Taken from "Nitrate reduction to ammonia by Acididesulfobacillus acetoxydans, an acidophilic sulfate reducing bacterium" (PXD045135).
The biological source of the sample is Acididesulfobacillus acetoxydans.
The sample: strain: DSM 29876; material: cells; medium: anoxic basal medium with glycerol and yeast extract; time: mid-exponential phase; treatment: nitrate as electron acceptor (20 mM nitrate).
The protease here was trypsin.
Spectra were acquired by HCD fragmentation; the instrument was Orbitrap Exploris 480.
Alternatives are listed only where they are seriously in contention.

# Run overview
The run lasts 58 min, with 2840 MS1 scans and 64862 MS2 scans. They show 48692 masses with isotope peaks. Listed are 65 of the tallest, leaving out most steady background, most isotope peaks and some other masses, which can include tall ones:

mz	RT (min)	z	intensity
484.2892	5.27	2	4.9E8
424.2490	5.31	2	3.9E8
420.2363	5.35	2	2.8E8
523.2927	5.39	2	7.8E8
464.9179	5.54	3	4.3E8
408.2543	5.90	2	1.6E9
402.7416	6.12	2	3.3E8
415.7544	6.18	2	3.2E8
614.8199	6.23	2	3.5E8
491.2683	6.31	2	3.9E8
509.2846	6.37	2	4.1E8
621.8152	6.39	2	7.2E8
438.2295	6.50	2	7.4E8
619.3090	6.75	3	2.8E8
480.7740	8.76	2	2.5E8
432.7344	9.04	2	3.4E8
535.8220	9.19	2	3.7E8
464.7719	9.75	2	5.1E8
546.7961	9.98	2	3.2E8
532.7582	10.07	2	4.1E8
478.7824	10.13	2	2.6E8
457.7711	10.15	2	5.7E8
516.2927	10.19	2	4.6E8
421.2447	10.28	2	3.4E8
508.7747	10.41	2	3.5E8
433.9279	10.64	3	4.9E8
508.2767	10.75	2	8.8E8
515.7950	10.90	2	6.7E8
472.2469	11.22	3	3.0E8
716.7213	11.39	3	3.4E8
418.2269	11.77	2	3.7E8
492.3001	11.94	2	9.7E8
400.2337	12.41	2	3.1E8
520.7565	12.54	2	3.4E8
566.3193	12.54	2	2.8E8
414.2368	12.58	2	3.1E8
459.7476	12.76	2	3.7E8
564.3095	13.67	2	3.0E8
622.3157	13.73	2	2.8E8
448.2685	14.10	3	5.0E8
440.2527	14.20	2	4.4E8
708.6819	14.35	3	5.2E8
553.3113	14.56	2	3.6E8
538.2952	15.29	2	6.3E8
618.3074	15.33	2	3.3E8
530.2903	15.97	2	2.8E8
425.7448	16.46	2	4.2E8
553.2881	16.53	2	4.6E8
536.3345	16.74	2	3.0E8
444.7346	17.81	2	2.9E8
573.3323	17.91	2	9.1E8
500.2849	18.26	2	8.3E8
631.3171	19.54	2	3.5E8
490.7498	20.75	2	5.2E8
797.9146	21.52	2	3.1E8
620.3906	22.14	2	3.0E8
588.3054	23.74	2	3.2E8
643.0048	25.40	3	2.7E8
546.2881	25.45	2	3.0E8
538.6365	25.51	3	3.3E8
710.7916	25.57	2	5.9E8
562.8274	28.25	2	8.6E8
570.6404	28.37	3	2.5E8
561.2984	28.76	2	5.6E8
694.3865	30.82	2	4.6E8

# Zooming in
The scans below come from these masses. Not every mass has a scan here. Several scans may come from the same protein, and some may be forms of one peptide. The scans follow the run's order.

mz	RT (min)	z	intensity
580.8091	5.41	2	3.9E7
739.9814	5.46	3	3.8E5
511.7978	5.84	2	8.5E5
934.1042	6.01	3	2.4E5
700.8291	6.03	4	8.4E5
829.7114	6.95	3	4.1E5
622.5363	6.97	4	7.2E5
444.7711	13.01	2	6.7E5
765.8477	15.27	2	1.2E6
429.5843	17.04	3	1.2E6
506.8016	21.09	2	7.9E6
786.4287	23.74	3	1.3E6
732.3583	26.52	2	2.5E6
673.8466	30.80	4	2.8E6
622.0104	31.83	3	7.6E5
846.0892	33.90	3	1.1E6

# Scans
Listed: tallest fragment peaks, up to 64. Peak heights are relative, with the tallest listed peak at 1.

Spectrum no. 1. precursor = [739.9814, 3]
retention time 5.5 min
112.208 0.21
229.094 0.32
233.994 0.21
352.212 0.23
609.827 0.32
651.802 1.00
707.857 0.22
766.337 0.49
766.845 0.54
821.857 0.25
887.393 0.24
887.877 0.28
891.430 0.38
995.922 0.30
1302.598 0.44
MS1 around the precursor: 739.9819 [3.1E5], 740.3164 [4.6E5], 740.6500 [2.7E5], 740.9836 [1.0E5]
Peptide: NNSENQNDPENAGSEGKEER
Reliability: high
Not ruled out: none in contention
Source protein: NAD synthase (DEACI_2545, A0A8S0Y3A7)
Peaks accounted for:
229.094	b2
651.802	y12++
766.337	y14++
766.845	y14++ 13C
821.857	y15-NH3++
887.393	y16++
1302.598	y12

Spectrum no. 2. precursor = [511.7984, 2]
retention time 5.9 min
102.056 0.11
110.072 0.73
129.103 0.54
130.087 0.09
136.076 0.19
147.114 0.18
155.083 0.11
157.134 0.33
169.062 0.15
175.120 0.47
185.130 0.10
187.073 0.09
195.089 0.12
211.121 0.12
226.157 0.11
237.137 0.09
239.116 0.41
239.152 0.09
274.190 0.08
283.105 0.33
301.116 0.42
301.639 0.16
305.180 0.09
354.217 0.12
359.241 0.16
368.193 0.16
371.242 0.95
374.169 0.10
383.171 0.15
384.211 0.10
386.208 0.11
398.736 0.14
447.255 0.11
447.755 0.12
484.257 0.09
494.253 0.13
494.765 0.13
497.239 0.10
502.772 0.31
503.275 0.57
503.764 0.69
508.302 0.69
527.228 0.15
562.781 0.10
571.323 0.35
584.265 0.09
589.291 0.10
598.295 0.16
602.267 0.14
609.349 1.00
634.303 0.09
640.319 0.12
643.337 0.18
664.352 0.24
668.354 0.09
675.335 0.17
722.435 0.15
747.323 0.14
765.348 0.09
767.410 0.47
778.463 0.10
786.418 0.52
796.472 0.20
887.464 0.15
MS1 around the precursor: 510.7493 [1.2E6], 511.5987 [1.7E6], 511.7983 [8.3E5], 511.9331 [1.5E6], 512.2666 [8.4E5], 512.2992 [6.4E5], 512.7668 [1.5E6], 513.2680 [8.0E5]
Peptide: VRVHGDLAR
Reliability: high
Not ruled out: none in contention
Source protein: NAD synthase (DEACI_2545, A0A8S0Y3A7)
Peaks accounted for:
110.072	imm. H
175.120	y1
239.152	b2-NH3
359.241	y3
384.211	y7++
503.275	p-NH3++
664.352	b6
668.354	y6
767.410	y7
Another precursor seems to contribute: EGNITHPVR [z=2] - b2 187.073, y2 274.190, b3 301.116, y3 371.242, y4 508.302, y5 609.349, y6 722.435

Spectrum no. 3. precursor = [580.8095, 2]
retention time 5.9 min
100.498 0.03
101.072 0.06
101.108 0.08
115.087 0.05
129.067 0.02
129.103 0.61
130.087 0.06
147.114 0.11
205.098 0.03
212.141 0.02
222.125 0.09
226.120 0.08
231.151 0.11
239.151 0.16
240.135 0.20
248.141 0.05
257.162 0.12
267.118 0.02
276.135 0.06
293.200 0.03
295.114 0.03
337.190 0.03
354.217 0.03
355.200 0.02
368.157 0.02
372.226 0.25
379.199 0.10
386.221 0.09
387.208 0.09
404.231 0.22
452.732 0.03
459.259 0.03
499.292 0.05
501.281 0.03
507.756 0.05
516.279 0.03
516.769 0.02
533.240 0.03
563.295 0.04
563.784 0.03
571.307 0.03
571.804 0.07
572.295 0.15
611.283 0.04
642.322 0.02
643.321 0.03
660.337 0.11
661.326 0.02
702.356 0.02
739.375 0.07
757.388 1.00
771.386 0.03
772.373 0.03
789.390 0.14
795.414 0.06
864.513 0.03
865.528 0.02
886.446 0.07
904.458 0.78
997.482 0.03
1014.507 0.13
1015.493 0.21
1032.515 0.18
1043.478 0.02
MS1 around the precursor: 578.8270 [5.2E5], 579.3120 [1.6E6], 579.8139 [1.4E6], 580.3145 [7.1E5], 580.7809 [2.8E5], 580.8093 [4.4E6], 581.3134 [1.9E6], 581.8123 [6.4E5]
Peptide: KQFPSGGSPQK
Reliability: very high
Not ruled out: none in contention
Source protein: Small ribosomal subunit protein uS12 (rpsL, A0A8S0XAM9)
Peaks accounted for:
101.072	imm. Q
101.108	a1
129.103	y1-H2O
130.087	y1-NH3
147.114	y1
226.120	internal PQ
239.151	b2-H2O
240.135	b2-NH3
248.141	internal QF-CO
257.162	b2
276.135	internal QF
354.217	y3-H2O
355.200	y3-NH3
372.226	y3
379.199	y8++
386.221	b3-H2O
387.208	b3-NH3
404.231	b3
452.732	y9++
459.259	y4
501.281	b4
507.756	b10++
516.279	y5
571.804	p-H2O++
572.295	p-NH3++
642.322	y7-H2O
660.337	y7
702.356	b7
739.375	y8-H2O
757.388	y8
771.386	b8-H2O
772.373	b8-NH3
789.390	b8
886.446	b9
904.458	y9
997.482	b10-NH3
1014.507	b10
1015.493	y10-NH3
1032.515	y10

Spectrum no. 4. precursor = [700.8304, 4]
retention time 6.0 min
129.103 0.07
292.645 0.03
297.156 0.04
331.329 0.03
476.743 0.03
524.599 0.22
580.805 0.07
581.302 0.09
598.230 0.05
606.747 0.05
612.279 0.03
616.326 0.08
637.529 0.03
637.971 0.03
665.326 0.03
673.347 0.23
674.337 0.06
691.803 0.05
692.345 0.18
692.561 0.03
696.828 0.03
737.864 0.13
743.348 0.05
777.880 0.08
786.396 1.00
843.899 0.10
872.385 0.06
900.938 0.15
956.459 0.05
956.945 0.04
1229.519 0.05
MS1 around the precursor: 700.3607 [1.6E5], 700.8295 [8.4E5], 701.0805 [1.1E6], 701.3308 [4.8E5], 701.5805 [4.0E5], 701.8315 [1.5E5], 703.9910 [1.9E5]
Peptide: ANKNNSENQNDPENAGSEGKEERLR
Reliability: high
Not ruled out: none in contention
Source protein: NAD synthase (DEACI_2545, A0A8S0Y3A7)
Peaks accounted for:
297.156	b3-NH3
524.599	y14+++
580.805	y10++
581.302	y10++ 13C
606.747	b11-NH3++
612.279	b6-NH3
616.326	y11++
673.347	y12++
737.864	y13++
777.880	y14-NH3++
786.396	y14++
843.899	y15++
872.385	b8
900.938	y16++
956.459	y17-NH3++
1229.519	b11

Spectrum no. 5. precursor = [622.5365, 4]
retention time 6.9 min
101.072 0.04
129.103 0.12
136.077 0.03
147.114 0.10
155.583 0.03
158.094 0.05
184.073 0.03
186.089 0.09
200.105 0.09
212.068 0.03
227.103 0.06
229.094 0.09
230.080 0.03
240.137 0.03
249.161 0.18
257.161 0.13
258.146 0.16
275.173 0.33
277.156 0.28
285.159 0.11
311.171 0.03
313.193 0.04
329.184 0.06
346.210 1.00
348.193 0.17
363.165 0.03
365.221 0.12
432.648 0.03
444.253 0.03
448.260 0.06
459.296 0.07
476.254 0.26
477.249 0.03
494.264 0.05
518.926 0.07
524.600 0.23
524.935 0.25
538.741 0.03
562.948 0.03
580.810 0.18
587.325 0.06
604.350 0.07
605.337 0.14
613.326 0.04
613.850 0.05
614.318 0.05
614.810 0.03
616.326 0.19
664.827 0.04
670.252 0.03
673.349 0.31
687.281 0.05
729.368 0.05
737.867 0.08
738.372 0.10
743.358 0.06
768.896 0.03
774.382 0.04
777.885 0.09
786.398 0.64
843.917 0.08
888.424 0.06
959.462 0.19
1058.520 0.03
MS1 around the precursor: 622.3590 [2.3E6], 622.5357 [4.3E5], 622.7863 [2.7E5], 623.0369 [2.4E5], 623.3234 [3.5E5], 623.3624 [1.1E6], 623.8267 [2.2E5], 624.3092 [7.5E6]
Relative to scan 4, the neutral mass is about 313.18 Da lighter. The peaks in common include scan 4's y10++, y11++, y12++, y13++, y14++, y14+++ and y15++.
Peptide: NNSENQNDPENAGSEGKEERLR
Reliability: high
Not ruled out: none in contention
Source protein: NAD synthase (DEACI_2545, A0A8S0Y3A7)
Peaks accounted for:
101.072	imm. Q
158.094	y1-NH3
212.068	b2-NH3
229.094	b2
444.253	y7++
524.600	y14+++
524.935	y14+++ 13C
562.948	y15+++
580.810	y10++
616.326	y11++
664.827	y12-NH3++
670.252	b6-NH3
673.349	y12++
687.281	b6
729.368	y13-NH3++
737.867	y13++
738.372	y13++ 13C
777.885	y14-NH3++
786.398	y14++
843.917	y15++

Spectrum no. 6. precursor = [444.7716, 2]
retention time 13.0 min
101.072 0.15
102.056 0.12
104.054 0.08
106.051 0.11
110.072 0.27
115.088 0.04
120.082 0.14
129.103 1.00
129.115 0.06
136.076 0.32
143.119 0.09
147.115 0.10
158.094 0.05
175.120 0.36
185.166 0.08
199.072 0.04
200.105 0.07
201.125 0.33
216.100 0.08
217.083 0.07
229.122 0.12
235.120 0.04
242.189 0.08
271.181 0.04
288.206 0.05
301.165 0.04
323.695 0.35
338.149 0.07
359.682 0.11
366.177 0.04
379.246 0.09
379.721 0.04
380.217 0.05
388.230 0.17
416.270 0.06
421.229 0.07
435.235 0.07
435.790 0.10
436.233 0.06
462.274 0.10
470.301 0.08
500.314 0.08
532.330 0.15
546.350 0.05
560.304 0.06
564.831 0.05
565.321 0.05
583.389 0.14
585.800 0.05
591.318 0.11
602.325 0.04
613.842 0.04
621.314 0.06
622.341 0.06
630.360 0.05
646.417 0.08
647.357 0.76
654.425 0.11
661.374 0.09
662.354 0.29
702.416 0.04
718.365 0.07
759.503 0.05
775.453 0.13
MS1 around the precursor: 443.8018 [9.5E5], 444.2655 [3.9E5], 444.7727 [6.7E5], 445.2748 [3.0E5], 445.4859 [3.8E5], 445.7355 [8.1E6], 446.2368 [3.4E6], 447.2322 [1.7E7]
Peptide: LKDMIIR
Reliability: high
Not ruled out: none in contention
Source protein: AMP-dependent synthetase/ligase (DEACI_1319, A0A8S0XB22)
Peaks accounted for:
104.054	imm. M
129.115	imm. R
158.094	y1-NH3
175.120	y1
242.189	b2
271.181	y2-NH3
288.206	y2
388.230	y6++
532.330	y4
647.357	y5
775.453	y6

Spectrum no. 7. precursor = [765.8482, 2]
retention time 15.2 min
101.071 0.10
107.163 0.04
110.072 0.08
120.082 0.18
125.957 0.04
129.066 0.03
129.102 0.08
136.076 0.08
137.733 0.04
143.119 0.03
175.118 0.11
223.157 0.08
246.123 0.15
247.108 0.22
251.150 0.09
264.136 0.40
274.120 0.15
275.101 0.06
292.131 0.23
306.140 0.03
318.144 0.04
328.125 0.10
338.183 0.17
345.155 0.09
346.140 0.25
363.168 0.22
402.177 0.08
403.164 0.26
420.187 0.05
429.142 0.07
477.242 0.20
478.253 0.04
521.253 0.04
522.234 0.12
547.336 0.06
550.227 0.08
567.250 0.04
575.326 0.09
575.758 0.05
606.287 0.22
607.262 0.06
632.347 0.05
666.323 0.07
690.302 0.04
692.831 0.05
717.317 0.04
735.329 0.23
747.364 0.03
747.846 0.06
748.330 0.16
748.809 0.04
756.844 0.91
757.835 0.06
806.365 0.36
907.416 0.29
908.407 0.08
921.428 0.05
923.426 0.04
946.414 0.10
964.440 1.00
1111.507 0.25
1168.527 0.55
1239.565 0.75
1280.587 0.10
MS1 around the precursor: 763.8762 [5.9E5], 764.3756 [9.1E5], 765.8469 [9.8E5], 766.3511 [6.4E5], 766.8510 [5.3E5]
Peptide: QYAGFGTAEETNSR
Reliability: very high
Not ruled out: none in contention
Source protein: Methylmalonyl-CoA mutase (DEACI_2477, A0A8S0W3L3)
Peaks accounted for:
101.071	a1
120.082	imm. F
129.066	internal AG
136.076	imm. Y
175.118	y1
264.136	a2
274.120	b2-H2O
275.101	b2-NH3
292.131	b2
345.155	b3-H2O
346.140	b3-NH3
363.168	b3
402.177	b4-H2O
403.164	b4-NH3
420.187	b4
477.242	y4
550.227	b5-NH3
575.758	y11-H2O++
606.287	y5
717.317	y6-H2O
735.329	y6
756.844	p-H2O++
806.365	y7
907.416	y8
946.414	y9-H2O
964.440	y9
1111.507	y10
1168.527	y11
1239.565	y12

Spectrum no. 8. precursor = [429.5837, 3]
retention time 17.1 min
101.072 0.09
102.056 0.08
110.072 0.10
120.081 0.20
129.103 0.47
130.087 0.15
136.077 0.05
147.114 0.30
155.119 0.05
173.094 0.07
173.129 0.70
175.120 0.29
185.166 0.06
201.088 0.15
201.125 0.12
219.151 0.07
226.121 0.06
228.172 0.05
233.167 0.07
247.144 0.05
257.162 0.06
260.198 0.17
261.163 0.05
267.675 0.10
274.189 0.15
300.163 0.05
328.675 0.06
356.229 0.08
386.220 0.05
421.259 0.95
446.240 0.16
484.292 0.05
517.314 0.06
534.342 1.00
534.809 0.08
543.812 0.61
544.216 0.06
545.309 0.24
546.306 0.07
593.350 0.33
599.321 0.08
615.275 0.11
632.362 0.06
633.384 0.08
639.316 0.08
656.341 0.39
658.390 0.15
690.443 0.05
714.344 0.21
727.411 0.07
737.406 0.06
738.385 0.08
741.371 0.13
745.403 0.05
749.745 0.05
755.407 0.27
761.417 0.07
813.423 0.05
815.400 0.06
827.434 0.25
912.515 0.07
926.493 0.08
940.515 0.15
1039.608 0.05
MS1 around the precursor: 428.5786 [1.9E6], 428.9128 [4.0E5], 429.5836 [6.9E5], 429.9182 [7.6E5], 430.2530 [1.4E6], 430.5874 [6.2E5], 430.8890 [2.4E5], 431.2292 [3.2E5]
Peptide: TVERAEEVLLK
Reliability: very high
Not ruled out: none in contention
Source protein: NAD synthase (DEACI_2545, A0A8S0Y3A7)
Peaks accounted for:
102.056	imm. E
129.103	y1-H2O
130.087	y1-NH3
147.114	y1
173.129	a2
201.125	b2
260.198	y2
534.809	y9-H2O++
543.812	y9++
593.350	y10++
815.400	b7
Another precursor seems to contribute: KVQQDGVIFVR [z=3] - y1 175.120, b2 228.172, y2 274.189, b3 356.229, y3 421.259, b4 484.292, y4 534.342, b5 599.321, b6 656.341, b7 755.407

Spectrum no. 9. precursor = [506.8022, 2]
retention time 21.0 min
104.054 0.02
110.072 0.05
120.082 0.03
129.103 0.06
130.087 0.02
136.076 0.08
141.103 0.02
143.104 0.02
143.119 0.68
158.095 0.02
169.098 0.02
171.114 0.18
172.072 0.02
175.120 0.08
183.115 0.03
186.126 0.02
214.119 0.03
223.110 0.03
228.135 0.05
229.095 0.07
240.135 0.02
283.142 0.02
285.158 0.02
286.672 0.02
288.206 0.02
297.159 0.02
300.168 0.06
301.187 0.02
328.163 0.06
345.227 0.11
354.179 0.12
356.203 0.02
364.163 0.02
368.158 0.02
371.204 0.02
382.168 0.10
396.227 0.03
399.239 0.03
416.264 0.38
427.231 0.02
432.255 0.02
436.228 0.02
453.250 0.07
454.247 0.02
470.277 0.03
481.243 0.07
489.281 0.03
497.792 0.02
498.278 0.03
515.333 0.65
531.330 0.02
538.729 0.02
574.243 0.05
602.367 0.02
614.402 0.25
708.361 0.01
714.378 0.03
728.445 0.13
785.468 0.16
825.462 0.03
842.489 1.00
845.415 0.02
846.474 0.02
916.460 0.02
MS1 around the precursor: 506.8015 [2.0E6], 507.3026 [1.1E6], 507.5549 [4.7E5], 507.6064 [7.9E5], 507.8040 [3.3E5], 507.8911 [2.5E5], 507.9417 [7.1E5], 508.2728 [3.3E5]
Peptide: GLGGNVVAGLR
Reliability: very high
Not ruled out: none in contention
Source protein: UPF0145 protein DEACI_1411 (DEACI_1411, A0A8S0VWP6)
Peaks accounted for:
143.119	a2
158.095	y1-NH3
171.114	b2
172.072	internal GN
175.120	y1
186.126	internal NV-CO
214.119	internal NV
228.135	b3
229.095	internal GGN
285.158	b4
288.206	y2
328.163	internal GGNV
345.227	y3
399.239	y4-NH3
416.264	y4
481.243	b6-NH3
497.792	p-H2O++
515.333	y5
614.402	y6
728.445	y7
785.468	y8
825.462	y9-NH3
842.489	y9

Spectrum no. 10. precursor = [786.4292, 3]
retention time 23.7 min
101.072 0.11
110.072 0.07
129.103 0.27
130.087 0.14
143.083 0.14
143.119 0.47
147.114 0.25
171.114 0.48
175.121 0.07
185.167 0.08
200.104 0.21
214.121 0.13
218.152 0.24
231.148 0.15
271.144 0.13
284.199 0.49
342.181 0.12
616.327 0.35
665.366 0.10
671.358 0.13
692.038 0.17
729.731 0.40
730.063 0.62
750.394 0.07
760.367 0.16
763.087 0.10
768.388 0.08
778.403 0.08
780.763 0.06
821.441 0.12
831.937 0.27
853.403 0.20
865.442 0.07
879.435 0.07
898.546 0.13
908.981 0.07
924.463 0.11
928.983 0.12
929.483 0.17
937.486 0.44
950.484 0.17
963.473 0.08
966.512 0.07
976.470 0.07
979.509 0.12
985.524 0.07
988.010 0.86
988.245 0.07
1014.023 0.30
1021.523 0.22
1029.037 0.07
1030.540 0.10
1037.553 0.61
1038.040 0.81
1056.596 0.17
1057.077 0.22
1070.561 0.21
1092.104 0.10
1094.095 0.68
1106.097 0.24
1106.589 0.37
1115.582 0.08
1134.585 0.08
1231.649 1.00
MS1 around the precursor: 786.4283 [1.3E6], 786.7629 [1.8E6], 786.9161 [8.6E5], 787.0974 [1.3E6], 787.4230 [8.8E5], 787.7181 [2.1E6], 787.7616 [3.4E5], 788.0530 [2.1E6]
Peptide: AVLVTGAMQAERERSEALNLAK
Reliability: high
Not ruled out: none in contention
Source protein: NAD synthase (DEACI_2545, A0A8S0Y3A7)
Peaks accounted for:
101.072	imm. Q
129.103	y1-H2O
130.087	y1-NH3
143.119	a2
147.114	y1
171.114	b2
200.104	internal QA
218.152	y2
284.199	b3
692.038	y19+++
729.731	y20+++
730.063	y20+++ 13C
780.763	p-NH3+++
908.981	y16++
928.983	y17-NH3++
929.483	y17-NH3++ 13C
937.486	y17++
979.509	y18-NH3++
988.010	y18++
1014.023	b19++
1029.037	y19-NH3++
1037.553	y19++
1070.561	b20++
1094.095	y20++
1106.097	b21++
Another precursor seems to contribute: AAAQPLAEANAGSVFR [z=2] - b2 143.083, y1 175.121, b3 214.121, b4 342.181, y7 750.394, y12 1231.649

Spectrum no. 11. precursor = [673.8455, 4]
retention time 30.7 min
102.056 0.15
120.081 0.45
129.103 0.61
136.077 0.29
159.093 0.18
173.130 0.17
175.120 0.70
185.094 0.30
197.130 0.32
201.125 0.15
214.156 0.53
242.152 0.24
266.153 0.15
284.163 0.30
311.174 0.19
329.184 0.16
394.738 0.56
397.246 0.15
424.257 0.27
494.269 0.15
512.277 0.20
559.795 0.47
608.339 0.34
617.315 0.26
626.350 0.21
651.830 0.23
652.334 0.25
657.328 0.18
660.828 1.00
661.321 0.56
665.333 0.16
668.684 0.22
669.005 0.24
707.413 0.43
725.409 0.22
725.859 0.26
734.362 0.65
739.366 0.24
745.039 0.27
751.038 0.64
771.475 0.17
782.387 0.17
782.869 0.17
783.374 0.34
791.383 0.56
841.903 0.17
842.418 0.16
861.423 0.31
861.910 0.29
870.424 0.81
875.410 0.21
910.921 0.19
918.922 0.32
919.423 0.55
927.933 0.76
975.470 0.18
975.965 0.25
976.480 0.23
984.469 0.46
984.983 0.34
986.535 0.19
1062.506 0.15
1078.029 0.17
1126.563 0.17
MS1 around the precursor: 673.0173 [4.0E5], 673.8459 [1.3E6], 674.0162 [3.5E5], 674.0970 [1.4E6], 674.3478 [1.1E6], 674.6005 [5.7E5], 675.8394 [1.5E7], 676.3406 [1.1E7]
Peptide: QLSLPSVLDGTNFSDQSDFRPGRR
Reliability: very high
Not ruled out: none in contention
Source protein: NAD synthase (DEACI_2545, A0A8S0Y3A7)
Peaks accounted for:
120.081	imm. F
173.130	internal LS-CO
175.120	y1
185.094	internal PS
201.125	internal LS
214.156	a2
242.152	b2
266.153	internal PSV-H2O
284.163	internal PSV
311.174	b3-H2O
329.184	b3
394.738	y6++
397.246	internal LPSV
424.257	b4-H2O
512.277	internal PSVLD
559.795	y9++
608.339	b6-H2O
617.315	y10++
626.350	b6
660.828	y11++
707.413	b7-H2O
734.362	y12++
751.038	y20+++
782.387	y13-H2O++
782.869	y13-NH3++
791.383	y13++
841.903	y14++
861.423	y15-H2O++
861.910	y15-NH3++
870.424	y15++
918.922	y16-H2O++
919.423	y16-NH3++
927.933	y16++
975.470	y17-H2O++
975.965	y17-NH3++
984.469	y17++

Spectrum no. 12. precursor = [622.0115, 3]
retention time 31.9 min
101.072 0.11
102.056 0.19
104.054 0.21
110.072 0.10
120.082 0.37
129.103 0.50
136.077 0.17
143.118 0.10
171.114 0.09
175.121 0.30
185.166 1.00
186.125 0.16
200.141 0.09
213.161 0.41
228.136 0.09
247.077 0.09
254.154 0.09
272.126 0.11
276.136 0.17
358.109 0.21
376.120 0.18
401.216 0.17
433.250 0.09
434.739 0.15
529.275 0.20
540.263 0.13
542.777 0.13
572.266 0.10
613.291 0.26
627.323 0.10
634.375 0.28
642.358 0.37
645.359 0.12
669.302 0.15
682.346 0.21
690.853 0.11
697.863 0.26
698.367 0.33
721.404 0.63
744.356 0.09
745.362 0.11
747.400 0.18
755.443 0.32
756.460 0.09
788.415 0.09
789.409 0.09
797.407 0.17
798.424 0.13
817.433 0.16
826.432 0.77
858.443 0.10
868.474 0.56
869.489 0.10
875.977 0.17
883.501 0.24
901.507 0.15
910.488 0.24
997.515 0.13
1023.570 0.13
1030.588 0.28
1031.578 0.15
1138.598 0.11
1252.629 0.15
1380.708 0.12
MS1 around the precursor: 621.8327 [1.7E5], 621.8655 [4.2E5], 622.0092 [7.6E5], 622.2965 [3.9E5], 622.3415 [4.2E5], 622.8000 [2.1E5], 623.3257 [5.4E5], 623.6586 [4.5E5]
Peptide: LVGTIQNDILKEYMAR
Reliability: very high
Not ruled out: none in contention
Source protein: Methylmalonyl-CoA mutase (DEACI_2477, A0A8S0W3L3)
Peaks accounted for:
101.072	imm. Q
102.056	imm. E
104.054	imm. M
136.077	imm. Y
175.121	y1
185.166	a2
213.161	b2
540.263	y4
669.302	y5
682.346	y11-NH3++
690.853	y11++
747.400	y12++
789.409	y13-NH3++
797.407	y6
817.433	y14-H2O++
826.432	y14++
875.977	y15++
910.488	y7
1023.570	y8
1138.598	y9
1252.629	y10
1380.708	y11
Another precursor seems to contribute: VLFQILQPER [z=2] - y3 401.216, y4 529.275, y5 642.358, y6 755.443, y7 883.501

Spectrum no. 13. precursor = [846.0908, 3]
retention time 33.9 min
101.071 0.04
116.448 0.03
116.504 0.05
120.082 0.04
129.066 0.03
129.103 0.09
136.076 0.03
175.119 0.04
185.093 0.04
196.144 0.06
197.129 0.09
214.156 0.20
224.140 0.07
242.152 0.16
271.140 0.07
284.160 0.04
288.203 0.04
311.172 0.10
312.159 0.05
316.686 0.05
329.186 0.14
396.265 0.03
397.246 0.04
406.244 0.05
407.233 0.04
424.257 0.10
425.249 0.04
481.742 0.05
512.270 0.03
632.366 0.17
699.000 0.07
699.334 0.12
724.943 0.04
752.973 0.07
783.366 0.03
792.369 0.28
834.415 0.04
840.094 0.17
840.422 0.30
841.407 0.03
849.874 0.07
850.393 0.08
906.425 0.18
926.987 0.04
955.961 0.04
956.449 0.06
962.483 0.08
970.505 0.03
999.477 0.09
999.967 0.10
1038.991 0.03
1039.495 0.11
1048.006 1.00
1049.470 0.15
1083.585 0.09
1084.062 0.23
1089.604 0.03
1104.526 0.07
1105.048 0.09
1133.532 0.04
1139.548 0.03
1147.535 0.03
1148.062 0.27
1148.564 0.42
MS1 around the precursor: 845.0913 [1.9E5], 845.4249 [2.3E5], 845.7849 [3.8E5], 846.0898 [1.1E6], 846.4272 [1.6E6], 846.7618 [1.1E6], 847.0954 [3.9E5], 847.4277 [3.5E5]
Relative to scan 11, this peptide measures about 156.10 Da lighter. Recurring here: scan 11's b2, b3 and y1. Shifted by that mass, divided by the ion's charge: that scan's y6++ to 316.686 (y5++ here), y9++ to 481.742 (y8++ here), y15++ to 792.369 (y14++ here), y16++ to 849.874 (y15++ here), y17++ to 906.425 (y16++ here).
Peptide: QLSLPSVLDGTNFSDQSDFRPGR
Reliability: very high
Not ruled out: none in contention
Source protein: NAD synthase (DEACI_2545, A0A8S0Y3A7)
Peaks accounted for:
101.071	a1
120.082	imm. F
175.119	y1
185.093	internal PS
214.156	a2
224.140	b2-H2O
242.152	b2
284.160	internal PSV
311.172	b3-H2O
312.159	b3-NH3
316.686	y5++
329.186	b3
397.246	internal LPSV
424.257	b4-H2O
425.249	b4-NH3
481.742	y8++
632.366	y5
783.366	y14-H2O++
792.369	y14++
834.415	y7
840.094	p-H2O+++
840.422	p-NH3+++
849.874	y15++
906.425	y16++
955.961	y17++
962.483	y8
999.477	y18++
1038.991	y19-H2O++
1039.495	y19-NH3++
1048.006	y19++
1104.526	b20++
1139.548	y21-NH3++
1147.535	y10-NH3
1148.062	y21++
1148.564	y21++ 13C

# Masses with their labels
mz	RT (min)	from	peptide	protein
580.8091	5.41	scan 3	KQFPSGGSPQK	rpsL
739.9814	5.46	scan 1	NNSENQNDPENAGSEGKEER	NAD synthase (A0A8S0Y3A7)
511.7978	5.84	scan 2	VRVHGDLAR	NAD synthase (A0A8S0Y3A7)
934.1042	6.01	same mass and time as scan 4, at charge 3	ANKNNSENQNDPENAGSEGKEERLR	NAD synthase (A0A8S0Y3A7)
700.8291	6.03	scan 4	ANKNNSENQNDPENAGSEGKEERLR	NAD synthase (A0A8S0Y3A7)
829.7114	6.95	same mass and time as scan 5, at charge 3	NNSENQNDPENAGSEGKEERLR	NAD synthase (A0A8S0Y3A7)
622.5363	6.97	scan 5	NNSENQNDPENAGSEGKEERLR	NAD synthase (A0A8S0Y3A7)
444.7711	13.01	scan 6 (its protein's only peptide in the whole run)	LKDMIIR	AMP-dependent synthetase/ligase (A0A8S0XB22) (rests on one peptide)
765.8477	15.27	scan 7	QYAGFGTAEETNSR	Methylmalonyl-CoA mutase (A0A8S0W3L3)
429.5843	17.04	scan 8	TVERAEEVLLK	NAD synthase (A0A8S0Y3A7)
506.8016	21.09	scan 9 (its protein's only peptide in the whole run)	GLGGNVVAGLR	UPF0145 protein DEACI_1411 (A0A8S0VWP6) (rests on one peptide)
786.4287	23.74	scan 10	AVLVTGAMQAERERSEALNLAK	NAD synthase (A0A8S0Y3A7)
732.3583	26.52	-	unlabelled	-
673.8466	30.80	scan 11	QLSLPSVLDGTNFSDQSDFRPGRR	NAD synthase (A0A8S0Y3A7)
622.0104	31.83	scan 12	LVGTIQNDILKEYMAR	Methylmalonyl-CoA mutase (A0A8S0W3L3)
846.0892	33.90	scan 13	QLSLPSVLDGTNFSDQSDFRPGR	NAD synthase (A0A8S0Y3A7)

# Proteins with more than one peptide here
- Scans 1, 2, 4, 5, 8, 10, 11 and 13: 8 peptides of NAD synthase (DEACI_2545, A0A8S0Y3A7). These scans cover residues 2-26, 62-83, 127-150, 208-218 and 226-234 of its 283 residues.
- Scans 7 and 12: 2 peptides of Methylmalonyl-CoA mutase (DEACI_2477, A0A8S0W3L3). These scans cover residues 84-97 and 188-203 of its 557 residues.